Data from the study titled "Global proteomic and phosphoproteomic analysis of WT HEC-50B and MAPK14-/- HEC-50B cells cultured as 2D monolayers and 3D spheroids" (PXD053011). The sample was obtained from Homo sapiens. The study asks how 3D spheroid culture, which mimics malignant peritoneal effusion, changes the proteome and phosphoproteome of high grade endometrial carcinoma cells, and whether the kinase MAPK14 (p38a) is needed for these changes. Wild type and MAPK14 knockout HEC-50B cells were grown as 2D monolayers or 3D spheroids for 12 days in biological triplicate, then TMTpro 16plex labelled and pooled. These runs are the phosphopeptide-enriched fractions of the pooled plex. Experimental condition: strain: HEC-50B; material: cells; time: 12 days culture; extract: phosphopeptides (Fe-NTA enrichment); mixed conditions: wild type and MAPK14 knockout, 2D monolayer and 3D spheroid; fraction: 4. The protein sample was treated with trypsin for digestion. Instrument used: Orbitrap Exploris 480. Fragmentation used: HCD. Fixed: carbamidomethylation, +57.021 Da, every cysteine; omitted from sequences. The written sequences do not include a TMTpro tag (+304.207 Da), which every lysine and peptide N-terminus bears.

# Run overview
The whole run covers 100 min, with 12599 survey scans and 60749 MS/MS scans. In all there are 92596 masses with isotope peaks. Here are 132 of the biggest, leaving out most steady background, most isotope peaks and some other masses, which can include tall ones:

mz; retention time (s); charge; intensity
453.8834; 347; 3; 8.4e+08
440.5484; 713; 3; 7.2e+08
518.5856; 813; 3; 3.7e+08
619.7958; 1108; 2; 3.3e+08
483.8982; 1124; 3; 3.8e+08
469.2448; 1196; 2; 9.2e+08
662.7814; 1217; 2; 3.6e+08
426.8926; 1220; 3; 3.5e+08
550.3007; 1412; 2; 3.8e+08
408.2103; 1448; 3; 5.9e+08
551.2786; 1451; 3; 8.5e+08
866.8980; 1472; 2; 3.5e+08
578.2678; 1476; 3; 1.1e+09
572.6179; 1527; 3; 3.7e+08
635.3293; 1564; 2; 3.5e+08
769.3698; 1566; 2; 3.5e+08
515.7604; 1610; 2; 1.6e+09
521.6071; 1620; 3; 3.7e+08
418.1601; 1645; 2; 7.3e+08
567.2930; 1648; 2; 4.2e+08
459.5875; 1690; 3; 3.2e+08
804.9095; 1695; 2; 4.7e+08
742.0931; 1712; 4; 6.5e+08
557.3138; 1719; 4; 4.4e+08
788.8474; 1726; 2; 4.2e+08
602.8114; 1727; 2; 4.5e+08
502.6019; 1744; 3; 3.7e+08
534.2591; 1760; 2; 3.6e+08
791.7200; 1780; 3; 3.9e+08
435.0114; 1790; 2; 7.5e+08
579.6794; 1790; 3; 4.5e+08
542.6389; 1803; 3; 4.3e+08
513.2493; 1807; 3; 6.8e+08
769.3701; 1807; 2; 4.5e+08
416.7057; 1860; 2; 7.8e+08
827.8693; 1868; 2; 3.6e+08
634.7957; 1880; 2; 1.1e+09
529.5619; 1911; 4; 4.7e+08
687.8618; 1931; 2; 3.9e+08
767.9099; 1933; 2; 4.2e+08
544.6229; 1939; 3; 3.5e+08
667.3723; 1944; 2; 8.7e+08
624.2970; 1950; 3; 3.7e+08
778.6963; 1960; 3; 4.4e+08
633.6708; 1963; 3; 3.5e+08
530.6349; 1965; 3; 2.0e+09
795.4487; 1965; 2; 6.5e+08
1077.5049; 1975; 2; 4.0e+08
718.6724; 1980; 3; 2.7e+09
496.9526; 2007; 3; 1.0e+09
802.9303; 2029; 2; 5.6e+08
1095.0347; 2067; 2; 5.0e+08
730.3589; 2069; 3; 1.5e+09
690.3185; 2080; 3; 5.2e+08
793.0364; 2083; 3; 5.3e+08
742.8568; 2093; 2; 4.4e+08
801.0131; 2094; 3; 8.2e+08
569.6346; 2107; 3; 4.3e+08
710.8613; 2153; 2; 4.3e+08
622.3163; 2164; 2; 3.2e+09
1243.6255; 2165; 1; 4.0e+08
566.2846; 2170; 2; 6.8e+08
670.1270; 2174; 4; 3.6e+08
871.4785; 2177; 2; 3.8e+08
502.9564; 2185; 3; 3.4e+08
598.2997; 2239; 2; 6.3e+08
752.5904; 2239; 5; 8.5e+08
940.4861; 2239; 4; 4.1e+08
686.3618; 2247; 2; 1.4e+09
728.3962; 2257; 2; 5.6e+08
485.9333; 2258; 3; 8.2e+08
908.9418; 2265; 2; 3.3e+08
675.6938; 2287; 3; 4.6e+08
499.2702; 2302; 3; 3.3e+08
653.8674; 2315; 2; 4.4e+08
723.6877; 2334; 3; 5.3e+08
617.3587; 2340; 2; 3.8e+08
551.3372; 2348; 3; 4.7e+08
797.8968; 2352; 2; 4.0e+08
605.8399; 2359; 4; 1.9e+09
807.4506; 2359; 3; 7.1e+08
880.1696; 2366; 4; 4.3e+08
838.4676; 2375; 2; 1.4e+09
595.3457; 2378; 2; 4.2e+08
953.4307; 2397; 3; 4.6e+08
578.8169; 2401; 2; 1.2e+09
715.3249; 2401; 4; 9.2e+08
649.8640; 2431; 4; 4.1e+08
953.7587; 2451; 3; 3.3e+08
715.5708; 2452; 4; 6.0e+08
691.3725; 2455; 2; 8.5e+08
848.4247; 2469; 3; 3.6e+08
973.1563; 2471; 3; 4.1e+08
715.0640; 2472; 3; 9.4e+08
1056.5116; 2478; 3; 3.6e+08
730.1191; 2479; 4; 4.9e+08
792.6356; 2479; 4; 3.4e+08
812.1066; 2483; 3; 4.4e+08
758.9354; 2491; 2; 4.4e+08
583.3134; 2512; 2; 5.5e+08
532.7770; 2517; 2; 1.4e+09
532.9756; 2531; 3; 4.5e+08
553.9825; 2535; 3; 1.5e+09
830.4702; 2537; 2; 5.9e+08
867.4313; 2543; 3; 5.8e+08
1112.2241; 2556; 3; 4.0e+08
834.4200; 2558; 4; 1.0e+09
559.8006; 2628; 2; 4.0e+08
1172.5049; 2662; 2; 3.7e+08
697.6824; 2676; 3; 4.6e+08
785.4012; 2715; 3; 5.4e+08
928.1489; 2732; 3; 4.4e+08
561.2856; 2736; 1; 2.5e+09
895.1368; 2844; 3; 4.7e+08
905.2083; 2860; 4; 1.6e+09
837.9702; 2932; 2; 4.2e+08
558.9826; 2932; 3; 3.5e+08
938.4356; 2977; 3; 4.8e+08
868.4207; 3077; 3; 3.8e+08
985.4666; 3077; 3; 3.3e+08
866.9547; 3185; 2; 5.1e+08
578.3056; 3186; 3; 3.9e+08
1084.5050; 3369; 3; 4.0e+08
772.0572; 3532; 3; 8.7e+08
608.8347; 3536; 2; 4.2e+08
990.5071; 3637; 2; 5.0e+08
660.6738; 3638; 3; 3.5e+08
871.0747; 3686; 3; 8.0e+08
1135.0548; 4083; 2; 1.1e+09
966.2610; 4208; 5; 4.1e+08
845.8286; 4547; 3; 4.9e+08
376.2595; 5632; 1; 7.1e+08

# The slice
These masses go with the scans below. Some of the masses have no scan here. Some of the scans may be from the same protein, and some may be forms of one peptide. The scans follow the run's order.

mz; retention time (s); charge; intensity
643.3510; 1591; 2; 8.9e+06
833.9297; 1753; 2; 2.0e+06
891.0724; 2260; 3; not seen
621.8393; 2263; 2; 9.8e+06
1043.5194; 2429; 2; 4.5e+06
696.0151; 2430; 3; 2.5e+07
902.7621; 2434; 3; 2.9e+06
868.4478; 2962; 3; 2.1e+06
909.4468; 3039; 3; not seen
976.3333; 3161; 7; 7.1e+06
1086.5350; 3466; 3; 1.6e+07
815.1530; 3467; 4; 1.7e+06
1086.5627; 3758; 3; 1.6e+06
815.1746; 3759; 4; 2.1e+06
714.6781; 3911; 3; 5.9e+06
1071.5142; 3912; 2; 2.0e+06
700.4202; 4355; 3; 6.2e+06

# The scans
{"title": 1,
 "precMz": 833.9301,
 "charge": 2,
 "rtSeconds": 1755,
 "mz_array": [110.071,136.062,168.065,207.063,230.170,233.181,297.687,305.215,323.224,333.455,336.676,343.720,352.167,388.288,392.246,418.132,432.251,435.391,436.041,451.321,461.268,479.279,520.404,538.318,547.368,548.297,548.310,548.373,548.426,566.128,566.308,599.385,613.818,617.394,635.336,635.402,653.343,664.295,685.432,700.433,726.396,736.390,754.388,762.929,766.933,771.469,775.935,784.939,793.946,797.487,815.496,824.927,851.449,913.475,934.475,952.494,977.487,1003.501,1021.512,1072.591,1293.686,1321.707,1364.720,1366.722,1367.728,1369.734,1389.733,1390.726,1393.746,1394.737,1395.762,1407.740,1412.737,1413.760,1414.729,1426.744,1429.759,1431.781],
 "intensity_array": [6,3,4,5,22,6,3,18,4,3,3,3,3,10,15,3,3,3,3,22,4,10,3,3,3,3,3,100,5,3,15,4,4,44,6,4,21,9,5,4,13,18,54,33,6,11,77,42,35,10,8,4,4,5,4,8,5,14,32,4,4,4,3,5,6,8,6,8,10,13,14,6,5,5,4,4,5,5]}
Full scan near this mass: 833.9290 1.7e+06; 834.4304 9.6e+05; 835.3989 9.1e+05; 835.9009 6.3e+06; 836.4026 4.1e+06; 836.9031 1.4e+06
Marked peaks:
305.215  tag ion
392.246  b1
451.321  y1
461.268  b2-H2O
479.279  b2
538.318  a3
548.297  b3-H2O
548.373  y2
566.308  b3
617.394  y3-H3PO4
635.336  b4-H2O
653.343  b4
726.396  a5
736.390  b5-H2O
754.388  b5
784.939  prec-H3PO4²⁺
815.496  y5-H3PO4
824.927  prec-H2O²⁺
851.449  b6
913.475  y5
934.475  b7-H2O
952.494  b7
1021.512  b8-H3PO4
Sequence: SSSSTPTS(ph)PK [probable]
From: F-actin-uncapping protein LRRC16A (CARMIL1, Q5VZK9)

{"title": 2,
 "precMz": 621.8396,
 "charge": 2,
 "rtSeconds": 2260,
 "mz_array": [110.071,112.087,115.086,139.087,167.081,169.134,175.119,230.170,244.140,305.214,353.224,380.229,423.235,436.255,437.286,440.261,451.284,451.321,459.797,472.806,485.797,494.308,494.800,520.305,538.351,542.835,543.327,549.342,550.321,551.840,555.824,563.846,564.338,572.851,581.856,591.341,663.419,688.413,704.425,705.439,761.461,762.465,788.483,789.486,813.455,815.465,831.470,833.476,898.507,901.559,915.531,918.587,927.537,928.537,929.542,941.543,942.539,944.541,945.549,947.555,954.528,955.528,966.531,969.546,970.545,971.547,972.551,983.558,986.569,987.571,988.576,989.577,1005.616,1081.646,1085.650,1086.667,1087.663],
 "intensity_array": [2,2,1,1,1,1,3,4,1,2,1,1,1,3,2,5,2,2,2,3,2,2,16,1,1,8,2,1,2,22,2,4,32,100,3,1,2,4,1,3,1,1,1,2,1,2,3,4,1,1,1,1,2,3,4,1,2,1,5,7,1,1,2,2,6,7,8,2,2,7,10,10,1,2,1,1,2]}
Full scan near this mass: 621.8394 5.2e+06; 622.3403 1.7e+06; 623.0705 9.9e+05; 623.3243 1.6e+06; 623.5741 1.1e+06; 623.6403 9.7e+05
Marked peaks:
112.087  imm R-NH3
175.119  y1
244.140  y2-H3PO4
305.214  tag ion
436.255  b1
440.261  y4-H3PO4
451.284  b5²⁺
485.797  b6-H3PO4²⁺
549.342  b2
572.851  prec-H3PO4²⁺
688.413  b3-NH3
705.439  b3
901.559  b5
Sequence: MLRPVS(ph)R [possible]
From: F-actin-uncapping protein LRRC16A (CARMIL1, Q5VZK9), if the peptide is right

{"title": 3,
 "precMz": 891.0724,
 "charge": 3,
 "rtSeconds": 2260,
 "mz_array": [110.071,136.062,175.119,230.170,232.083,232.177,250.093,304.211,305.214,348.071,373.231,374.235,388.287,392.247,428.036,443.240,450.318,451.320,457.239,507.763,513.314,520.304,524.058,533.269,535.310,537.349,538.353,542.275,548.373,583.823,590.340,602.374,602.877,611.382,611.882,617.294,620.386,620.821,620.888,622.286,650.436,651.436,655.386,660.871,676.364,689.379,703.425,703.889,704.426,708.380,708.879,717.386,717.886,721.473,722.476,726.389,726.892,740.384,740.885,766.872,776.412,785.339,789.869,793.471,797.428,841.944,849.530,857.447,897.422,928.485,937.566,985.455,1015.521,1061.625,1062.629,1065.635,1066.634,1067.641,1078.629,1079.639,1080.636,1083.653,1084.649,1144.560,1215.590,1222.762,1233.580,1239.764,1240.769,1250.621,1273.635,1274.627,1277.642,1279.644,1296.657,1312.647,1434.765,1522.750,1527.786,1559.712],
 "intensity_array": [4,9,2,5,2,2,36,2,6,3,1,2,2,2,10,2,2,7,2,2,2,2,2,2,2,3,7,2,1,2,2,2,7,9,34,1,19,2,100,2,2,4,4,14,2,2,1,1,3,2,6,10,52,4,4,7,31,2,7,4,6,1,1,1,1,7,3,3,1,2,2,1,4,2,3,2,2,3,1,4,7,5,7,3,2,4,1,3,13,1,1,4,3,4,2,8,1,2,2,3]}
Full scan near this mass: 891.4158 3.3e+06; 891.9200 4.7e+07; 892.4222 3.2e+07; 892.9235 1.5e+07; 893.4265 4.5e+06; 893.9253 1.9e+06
Marked peaks:
110.071  imm H
175.119  y1
305.214  tag ion
392.247  b1
457.239  b6-H3PO4²⁺
507.763  b7-H3PO4²⁺
513.314  y4
655.386  y6
689.379  b4-H2O
776.412  b5-H3PO4
857.447  y8
928.485  y9
1015.521  y10
1144.560  y11
1215.590  y12
1312.647  y13
1559.712  y15
Sequence: SVSES(ph)HTSCPAESASDAAPLQR [possible] or SVS(ph)ESHTSCPAESASDAAPLQR [unlikely] or S(ph)VSESHTSCPAESASDAAPLQR [unlikely]
Positional isomers that this scan does not fully resolve.
From: TBC1 domain family member 22A (TBC1D22A, Q8WUA7)

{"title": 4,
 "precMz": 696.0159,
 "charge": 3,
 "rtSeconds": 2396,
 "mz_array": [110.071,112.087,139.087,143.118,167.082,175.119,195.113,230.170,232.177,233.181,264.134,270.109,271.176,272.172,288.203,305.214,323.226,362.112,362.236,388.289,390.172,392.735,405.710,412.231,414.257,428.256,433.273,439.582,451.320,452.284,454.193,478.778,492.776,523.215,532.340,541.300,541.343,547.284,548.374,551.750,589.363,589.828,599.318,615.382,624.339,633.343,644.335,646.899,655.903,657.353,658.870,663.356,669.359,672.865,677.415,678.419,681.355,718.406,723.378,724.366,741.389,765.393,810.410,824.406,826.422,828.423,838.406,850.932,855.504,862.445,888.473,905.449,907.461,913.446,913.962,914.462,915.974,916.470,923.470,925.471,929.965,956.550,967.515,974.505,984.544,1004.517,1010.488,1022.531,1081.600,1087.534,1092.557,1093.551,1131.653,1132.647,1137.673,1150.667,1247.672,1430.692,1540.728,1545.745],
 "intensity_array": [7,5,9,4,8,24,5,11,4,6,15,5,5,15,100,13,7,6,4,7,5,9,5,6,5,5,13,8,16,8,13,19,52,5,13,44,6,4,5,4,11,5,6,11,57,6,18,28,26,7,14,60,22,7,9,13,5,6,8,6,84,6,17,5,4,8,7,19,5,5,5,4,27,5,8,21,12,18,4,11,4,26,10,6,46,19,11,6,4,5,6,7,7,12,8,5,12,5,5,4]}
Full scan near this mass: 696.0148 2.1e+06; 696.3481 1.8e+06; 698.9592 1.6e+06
Marked peaks:
112.087  imm R-NH3
175.119  y1
195.113  int. PP
271.176  y2-NH3
288.203  y2
305.214  tag ion
362.112  int. PPS(ph)
392.735  b4²⁺
405.710  y8-H3PO4²⁺
428.256  b5²⁺
454.193  int. PPSGD
492.776  b6²⁺
541.300  b7²⁺
541.343  b2-NH3
547.284  y5
551.750  y10²⁺
589.828  b8²⁺
624.339  b9-H3PO4²⁺
644.335  y6
663.356  prec-H3PO4³⁺
672.865  b10-H3PO4²⁺
723.378  y7-H2O
724.366  y7-NH3
741.389  y7
810.410  y8-H3PO4
850.932  b14-H3PO4²⁺
855.504  b5
907.461  y9-H3PO4
956.550  a6
967.515  b6-NH3
984.544  b6
1004.517  y10-H3PO4
1081.600  b7
1247.672  b9-H3PO4
1430.692  y14-H3PO4
Sequence: PRPEAEPPS(ph)PPSGDLR [confident]
From: TBC1 domain family member 22A (TBC1D22A, Q8WUA7)

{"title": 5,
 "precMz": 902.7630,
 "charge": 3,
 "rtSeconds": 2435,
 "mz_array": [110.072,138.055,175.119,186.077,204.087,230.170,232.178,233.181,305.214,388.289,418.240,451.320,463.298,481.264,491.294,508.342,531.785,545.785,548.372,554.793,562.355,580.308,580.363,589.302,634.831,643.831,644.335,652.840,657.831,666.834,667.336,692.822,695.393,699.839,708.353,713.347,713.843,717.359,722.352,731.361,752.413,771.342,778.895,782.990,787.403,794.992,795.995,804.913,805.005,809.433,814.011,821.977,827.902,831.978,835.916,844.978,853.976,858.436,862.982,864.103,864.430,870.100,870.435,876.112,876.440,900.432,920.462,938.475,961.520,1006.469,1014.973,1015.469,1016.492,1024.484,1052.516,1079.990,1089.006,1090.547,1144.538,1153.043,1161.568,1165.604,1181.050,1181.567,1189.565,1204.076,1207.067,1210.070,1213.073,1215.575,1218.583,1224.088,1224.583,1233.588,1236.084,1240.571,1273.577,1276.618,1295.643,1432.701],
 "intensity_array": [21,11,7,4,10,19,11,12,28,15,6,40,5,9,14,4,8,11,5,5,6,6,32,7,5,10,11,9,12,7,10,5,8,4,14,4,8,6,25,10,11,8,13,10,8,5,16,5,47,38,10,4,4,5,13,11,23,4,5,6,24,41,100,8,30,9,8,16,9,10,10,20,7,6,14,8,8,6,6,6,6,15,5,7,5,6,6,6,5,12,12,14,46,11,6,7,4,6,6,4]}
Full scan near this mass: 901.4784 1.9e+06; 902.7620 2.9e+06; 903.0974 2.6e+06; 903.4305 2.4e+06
Marked peaks:
110.072  imm H
305.214  tag ion
418.240  b4²⁺
451.320  y1
463.298  a1
481.264  b6-H3PO4²⁺
491.294  b1
545.785  b7-H3PO4²⁺
562.355  y2-H2O
580.363  y2
589.302  b8-H3PO4²⁺
657.831  b9-H3PO4²⁺
695.393  y3
722.352  b10-H3PO4²⁺
752.413  y4
771.342  b10²⁺
778.895  b11-H3PO4²⁺
809.433  y5
835.916  b12-H3PO4²⁺
870.100  prec-H3PO4³⁺
870.435  prec-H3PO4³⁺ 13C
900.432  b13-H3PO4²⁺
920.462  y6-H2O
938.475  y6
961.520  b6-H3PO4
1014.973  b16-H3PO4²⁺
1015.469  b16-H3PO4²⁺ 13C
1052.516  y7
1165.604  y8
Sequence: WSTRGS(ph)ESHELNEGGDEK [likely] or WS(ph)TRGSESHELNEGGDEK [unlikely] or WST(ph)RGSESHELNEGGDEK [unlikely]
Positional isomers that this scan does not fully resolve.
From: F-actin-uncapping protein LRRC16A (CARMIL1, Q5VZK9)

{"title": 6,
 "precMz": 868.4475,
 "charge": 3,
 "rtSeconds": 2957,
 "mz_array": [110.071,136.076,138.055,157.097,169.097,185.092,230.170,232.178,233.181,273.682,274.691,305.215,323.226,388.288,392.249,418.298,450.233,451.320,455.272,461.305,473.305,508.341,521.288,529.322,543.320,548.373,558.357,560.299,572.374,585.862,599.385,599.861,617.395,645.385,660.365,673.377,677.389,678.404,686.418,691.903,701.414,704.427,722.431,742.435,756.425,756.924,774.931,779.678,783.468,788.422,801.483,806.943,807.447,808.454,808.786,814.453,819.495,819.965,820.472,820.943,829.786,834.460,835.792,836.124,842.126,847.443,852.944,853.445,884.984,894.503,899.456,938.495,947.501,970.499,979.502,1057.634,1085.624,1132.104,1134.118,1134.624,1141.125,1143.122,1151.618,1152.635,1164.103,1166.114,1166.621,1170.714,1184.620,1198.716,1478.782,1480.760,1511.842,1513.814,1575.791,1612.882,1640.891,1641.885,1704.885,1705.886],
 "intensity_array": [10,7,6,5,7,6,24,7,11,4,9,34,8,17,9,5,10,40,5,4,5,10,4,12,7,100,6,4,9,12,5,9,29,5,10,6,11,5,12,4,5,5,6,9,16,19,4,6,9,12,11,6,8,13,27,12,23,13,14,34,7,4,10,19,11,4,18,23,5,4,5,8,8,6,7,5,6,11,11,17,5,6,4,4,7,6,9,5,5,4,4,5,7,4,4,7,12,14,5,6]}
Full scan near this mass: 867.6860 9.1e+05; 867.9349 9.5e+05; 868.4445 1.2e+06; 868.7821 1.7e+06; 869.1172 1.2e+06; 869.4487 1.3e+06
Marked peaks:
274.691  y2²⁺
305.215  tag ion
392.249  b1
450.233  y5²⁺
451.320  y1
521.288  b2
543.320  b7²⁺
548.373  y2
599.861  b8²⁺
617.395  y3-H3PO4
660.365  b3-NH3
673.377  b9²⁺
677.389  b3
704.427  y4-H3PO4
756.425  b4-H2O
788.422  b11²⁺
801.483  y5-H3PO4
835.792  prec-H3PO4³⁺
836.124  prec-H3PO4³⁺ 13C
852.944  b12²⁺
853.445  b12²⁺ 13C
899.456  y5
979.502  b15-H3PO4²⁺
1057.634  a7
1085.624  b7
1170.714  a8
1198.716  b8
1511.842  b11-CH4SO
1640.891  b12-CH4SO
1641.885  b12-CH4SO 13C
1704.885  b12
1705.886  b12 13C
Sequence: SERPPTILM(ox)TEEPSS(ph)PK [probable]
From: F-actin-uncapping protein LRRC16A (CARMIL1, Q5VZK9)

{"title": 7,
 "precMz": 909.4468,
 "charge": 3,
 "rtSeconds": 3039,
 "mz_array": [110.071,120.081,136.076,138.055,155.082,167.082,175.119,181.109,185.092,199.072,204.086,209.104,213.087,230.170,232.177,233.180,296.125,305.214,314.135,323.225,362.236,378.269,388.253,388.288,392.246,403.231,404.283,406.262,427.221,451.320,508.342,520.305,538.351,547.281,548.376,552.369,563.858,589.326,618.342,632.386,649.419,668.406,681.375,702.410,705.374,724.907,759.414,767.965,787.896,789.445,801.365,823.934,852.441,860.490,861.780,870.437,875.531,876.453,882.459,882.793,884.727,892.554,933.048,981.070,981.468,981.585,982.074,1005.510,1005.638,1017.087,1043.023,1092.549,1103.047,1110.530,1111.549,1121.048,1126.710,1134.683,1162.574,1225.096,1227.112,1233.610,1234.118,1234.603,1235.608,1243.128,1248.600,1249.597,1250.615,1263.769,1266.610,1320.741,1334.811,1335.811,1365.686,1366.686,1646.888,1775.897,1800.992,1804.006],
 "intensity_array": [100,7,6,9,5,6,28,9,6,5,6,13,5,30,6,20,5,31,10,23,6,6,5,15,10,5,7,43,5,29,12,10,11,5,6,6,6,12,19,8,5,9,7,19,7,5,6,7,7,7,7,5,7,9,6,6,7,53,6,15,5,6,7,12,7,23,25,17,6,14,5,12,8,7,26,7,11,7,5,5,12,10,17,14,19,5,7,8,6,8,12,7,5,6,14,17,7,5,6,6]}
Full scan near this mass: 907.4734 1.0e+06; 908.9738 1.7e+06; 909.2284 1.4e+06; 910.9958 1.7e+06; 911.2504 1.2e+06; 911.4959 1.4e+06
Marked peaks:
120.081  imm F
175.119  y1
305.214  tag ion
378.269  a1
403.231  y3
406.262  b1
618.342  b3
705.374  b4
724.907  y10²⁺
759.414  y11-H3PO4²⁺
823.934  y12-H3PO4²⁺
852.441  b5
875.531  y5-NH3
876.453  prec-H3PO4³⁺
892.554  y5
1005.510  y15-H3PO4²⁺
1005.638  y6
1110.530  b7
1111.549  y17-H3PO4²⁺
1134.683  y7
1227.112  b17-H3PO4²⁺
1320.741  y9
1775.897  y13-H3PO4
Sequence: TPDSFEES(ph)QGEEIGKVER isolated at M+1 [confident]
From: F-actin-uncapping protein LRRC16A (CARMIL1, Q5VZK9)

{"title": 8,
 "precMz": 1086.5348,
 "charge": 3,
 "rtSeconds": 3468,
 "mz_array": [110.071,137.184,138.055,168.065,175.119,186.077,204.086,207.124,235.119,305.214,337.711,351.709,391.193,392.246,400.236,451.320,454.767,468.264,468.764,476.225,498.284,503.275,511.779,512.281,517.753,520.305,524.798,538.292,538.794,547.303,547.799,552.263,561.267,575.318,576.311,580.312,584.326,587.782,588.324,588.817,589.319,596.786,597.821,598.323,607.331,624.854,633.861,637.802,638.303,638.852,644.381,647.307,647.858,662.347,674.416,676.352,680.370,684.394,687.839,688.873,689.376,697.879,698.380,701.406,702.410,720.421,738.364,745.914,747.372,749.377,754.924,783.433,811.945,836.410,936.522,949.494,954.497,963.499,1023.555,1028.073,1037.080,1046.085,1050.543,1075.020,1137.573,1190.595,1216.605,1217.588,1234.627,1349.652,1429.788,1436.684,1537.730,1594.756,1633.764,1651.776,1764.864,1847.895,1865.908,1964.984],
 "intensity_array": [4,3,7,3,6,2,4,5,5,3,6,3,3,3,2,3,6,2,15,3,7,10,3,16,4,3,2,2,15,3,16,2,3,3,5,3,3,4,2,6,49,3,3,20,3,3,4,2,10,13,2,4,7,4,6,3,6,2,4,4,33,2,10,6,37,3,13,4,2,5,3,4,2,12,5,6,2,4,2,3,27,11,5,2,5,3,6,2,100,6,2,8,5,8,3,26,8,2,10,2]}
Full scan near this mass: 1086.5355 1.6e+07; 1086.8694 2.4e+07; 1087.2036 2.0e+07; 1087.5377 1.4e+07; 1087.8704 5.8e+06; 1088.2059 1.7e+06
Marked peaks:
110.071  imm H
175.119  y1
207.124  int. PH-CO
235.119  int. PH
305.214  tag ion
391.193  y3
392.246  b1
468.764  b6-H3PO4²⁺
503.275  b2-NH3
512.281  b7-H3PO4²⁺
517.753  b6²⁺
520.305  b2
547.799  b8-H3PO4²⁺
552.263  b7-H2O²⁺
561.267  b7²⁺
575.318  y5
587.782  b8-H2O²⁺
596.786  b8²⁺
598.323  b9-H3PO4²⁺
638.303  b9-H2O²⁺
647.307  b9²⁺
647.858  b10-H3PO4²⁺
662.347  y6
687.839  b10-H2O²⁺
698.380  b11-H3PO4²⁺
702.410  b4-H3PO4
738.364  b11-H2O²⁺
747.372  b11²⁺
749.377  y7
754.924  b12-H3PO4²⁺
783.433  b13-H3PO4²⁺
811.945  b14-H3PO4²⁺
836.410  y8
936.522  b6-H3PO4
949.494  y9
963.499  b17-H3PO4²⁺
1023.555  b7-H3PO4
1050.543  y10
1137.573  y11
1234.627  y12
1349.652  y13
1436.684  y14
1537.730  y15
1594.756  y16
1633.764  y17-H2O
1651.776  y17
1764.864  y18
1847.895  y19-H2O
1865.908  y19
1964.984  y20
Sequence: SQS(ph)LPHSATVTLGGTSDPSTLSSSALSER [confident]
From: TBC1 domain family member 22A (TBC1D22A, Q8WUA7)

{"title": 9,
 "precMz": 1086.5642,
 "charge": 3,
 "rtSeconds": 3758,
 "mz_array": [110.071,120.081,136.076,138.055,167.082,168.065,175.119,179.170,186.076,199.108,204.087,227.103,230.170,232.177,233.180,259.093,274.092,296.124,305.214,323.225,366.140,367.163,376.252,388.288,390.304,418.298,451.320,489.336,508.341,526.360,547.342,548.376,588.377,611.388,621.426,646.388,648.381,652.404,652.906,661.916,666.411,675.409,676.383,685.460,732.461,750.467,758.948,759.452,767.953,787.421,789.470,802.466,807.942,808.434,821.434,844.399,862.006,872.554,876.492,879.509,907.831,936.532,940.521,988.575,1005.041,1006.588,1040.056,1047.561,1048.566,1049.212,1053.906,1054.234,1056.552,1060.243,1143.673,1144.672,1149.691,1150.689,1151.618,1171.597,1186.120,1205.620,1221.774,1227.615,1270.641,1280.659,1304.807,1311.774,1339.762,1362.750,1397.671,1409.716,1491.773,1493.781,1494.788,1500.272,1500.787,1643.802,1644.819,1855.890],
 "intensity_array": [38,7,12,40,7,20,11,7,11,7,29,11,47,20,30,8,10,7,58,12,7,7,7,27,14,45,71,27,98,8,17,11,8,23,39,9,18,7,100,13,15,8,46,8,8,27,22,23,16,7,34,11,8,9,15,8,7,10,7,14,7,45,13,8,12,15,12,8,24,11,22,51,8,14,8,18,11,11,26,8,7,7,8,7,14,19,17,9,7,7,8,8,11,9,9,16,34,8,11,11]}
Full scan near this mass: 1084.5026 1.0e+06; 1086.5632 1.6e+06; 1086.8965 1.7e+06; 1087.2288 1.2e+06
Marked peaks:
120.081  imm F
259.093  int. EE
305.214  tag ion
390.304  a1
418.298  b1
451.320  y1
508.341  y2
547.342  b2
611.388  b5²⁺
621.426  y3
652.906  b6-H3PO4²⁺
676.383  b3
732.461  y4-H2O
750.467  y4
758.948  b8-H3PO4²⁺
759.452  b8-H3PO4²⁺ 13C
789.470  b4
802.466  b9-H3PO4²⁺
807.942  b8²⁺
879.509  y5
936.532  y6
940.521  b11-H3PO4²⁺
1005.041  b12-H3PO4²⁺
1047.561  y7-NH3
1048.566  b13-H3PO4²⁺
1053.906  prec-H3PO4³⁺
1054.234  prec-H3PO4³⁺ 13C
1151.618  y8
1186.120  y16-H3PO4²⁺
1205.620  b16-H3PO4²⁺
1221.774  b5
1280.659  y9
1304.807  b6-H3PO4
1409.716  y10
1643.802  y12
1644.819  y12 13C
1855.890  y14
Sequence: IEEIKT(ph)PDSFEESQGEEIGK [confident]
From: F-actin-uncapping protein LRRC16A (CARMIL1, Q5VZK9)

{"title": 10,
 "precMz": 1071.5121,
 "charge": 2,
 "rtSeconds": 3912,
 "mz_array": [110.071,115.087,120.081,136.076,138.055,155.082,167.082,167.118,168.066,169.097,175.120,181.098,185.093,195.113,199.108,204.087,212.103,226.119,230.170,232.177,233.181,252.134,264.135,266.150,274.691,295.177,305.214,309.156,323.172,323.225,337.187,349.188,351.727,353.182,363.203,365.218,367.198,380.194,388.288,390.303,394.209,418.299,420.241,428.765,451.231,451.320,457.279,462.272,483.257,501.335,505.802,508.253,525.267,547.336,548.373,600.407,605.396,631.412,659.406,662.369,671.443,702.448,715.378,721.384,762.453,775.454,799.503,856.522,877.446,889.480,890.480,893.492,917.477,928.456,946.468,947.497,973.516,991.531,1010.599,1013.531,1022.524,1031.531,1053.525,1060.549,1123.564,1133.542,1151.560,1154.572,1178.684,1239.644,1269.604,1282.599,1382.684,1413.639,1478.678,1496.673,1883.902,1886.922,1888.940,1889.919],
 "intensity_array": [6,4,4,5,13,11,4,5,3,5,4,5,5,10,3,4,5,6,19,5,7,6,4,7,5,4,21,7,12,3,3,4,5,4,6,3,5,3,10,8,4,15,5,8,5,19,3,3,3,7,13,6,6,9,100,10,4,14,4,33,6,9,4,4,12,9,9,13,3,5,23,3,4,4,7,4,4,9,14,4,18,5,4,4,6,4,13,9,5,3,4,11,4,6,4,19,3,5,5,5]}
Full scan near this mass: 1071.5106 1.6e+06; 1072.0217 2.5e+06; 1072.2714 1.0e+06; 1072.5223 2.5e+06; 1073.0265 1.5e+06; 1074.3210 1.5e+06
Marked peaks:
305.214  tag ion
390.303  a1
418.299  b1
451.320  y1
547.336  b2
548.373  y2
631.412  y3-H3PO4
662.369  b3
762.453  y4-H3PO4
775.454  b4
890.480  b5
893.492  y5-H3PO4
973.516  b6-H2O
991.531  b6
1022.524  prec-H3PO4²⁺
1053.525  y6-H3PO4
1123.564  a7
1133.542  b7-H2O
1151.560  b7
1154.572  y7-H3PO4
1269.604  y8-H3PO4
1282.599  b8
1382.684  y9-H3PO4
1413.639  b9
1496.673  b10-H3PO4
Sequence: LEDLDTCMMT(ph)PK [confident]
From: F-actin-uncapping protein LRRC16A (CARMIL1, Q5VZK9)

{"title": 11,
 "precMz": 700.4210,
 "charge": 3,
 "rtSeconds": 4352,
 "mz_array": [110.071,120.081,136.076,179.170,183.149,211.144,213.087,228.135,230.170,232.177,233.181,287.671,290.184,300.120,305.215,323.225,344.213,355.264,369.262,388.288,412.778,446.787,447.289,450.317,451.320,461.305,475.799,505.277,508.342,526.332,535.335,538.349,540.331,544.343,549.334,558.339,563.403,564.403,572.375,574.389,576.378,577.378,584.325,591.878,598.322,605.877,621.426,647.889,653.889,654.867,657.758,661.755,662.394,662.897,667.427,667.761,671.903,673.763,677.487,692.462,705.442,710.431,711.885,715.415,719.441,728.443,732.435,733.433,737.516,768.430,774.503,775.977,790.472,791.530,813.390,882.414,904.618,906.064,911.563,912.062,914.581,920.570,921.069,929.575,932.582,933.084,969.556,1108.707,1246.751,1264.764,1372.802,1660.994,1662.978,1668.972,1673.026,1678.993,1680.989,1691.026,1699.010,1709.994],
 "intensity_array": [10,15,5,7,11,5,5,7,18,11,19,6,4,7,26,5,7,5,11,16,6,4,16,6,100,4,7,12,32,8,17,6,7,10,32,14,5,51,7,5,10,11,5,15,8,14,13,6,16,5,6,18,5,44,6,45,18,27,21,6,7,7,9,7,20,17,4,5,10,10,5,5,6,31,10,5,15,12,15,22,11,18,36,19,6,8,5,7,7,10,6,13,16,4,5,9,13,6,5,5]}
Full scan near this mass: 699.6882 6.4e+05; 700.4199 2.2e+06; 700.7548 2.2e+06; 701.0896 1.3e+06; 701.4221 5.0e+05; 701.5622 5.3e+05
Marked peaks:
120.081  imm F
305.215  tag ion
369.262  b1²⁺
412.778  b2²⁺
447.289  b3-H3PO4²⁺
451.320  y1
475.799  b4-H3PO4²⁺
549.334  b5-H3PO4²⁺
564.403  y2
598.322  b5²⁺
605.877  b6-H3PO4²⁺
654.867  b6²⁺
662.897  b7-H3PO4²⁺
667.761  prec-H3PO4³⁺
677.487  y3
711.885  b7²⁺
719.441  b8-H3PO4²⁺
737.516  b1
768.430  b8²⁺
774.503  y4-NH3
775.977  b9-H3PO4²⁺
791.530  y4
904.618  y5
1108.707  y7
1264.764  y9-H3PO4
Sequence: KSS(ph)GFLNLIK [confident]
From: F-actin-uncapping protein LRRC16A (CARMIL1, Q5VZK9)

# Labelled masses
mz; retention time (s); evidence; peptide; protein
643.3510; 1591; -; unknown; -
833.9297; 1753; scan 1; SSSSTPTS(ph)PK; CARMIL1
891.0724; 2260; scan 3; SVSES(ph)HTSCPAESASDAAPLQR (site uncertain); TBC1D22A
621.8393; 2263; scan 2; MLRPVS(ph)R (only a guess); CARMIL1, if the peptide is right
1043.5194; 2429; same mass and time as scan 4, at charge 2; PRPEAEPPS(ph)PPSGDLR; TBC1D22A
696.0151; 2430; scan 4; PRPEAEPPS(ph)PPSGDLR; TBC1D22A
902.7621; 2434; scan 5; WSTRGS(ph)ESHELNEGGDEK (site uncertain); CARMIL1
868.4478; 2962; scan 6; SERPPTILM(ox)TEEPSS(ph)PK; CARMIL1
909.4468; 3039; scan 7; TPDSFEES(ph)QGEEIGKVER isolated at M+1; CARMIL1
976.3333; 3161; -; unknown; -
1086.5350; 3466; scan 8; SQS(ph)LPHSATVTLGGTSDPSTLSSSALSER; TBC1D22A
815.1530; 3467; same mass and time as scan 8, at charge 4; SQS(ph)LPHSATVTLGGTSDPSTLSSSALSER; TBC1D22A
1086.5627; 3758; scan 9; IEEIKT(ph)PDSFEESQGEEIGK; CARMIL1
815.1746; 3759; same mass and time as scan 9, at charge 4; IEEIKT(ph)PDSFEESQGEEIGK; CARMIL1
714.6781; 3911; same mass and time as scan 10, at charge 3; LEDLDTCMMT(ph)PK; CARMIL1
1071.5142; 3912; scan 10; LEDLDTCMMT(ph)PK; CARMIL1
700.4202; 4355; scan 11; KSS(ph)GFLNLIK; CARMIL1

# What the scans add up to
- Scans 1, 5, 6, 7, 9, 10 and 11: 7 peptides of F-actin-uncapping protein LRRC16A (CARMIL1, Q5VZK9). These scans cover residues 907-918, 1042-1059, 1066-1075, 1080-1096, 1123-1145 and 1247-1256 of its 1371 residues. Scan 2 may belong here too.
- Scans 3, 4 and 8: 3 peptides of TBC1 domain family member 22A (TBC1D22A, Q8WUA7). These scans cover residues 124-139 and 143-193 of its 517 residues.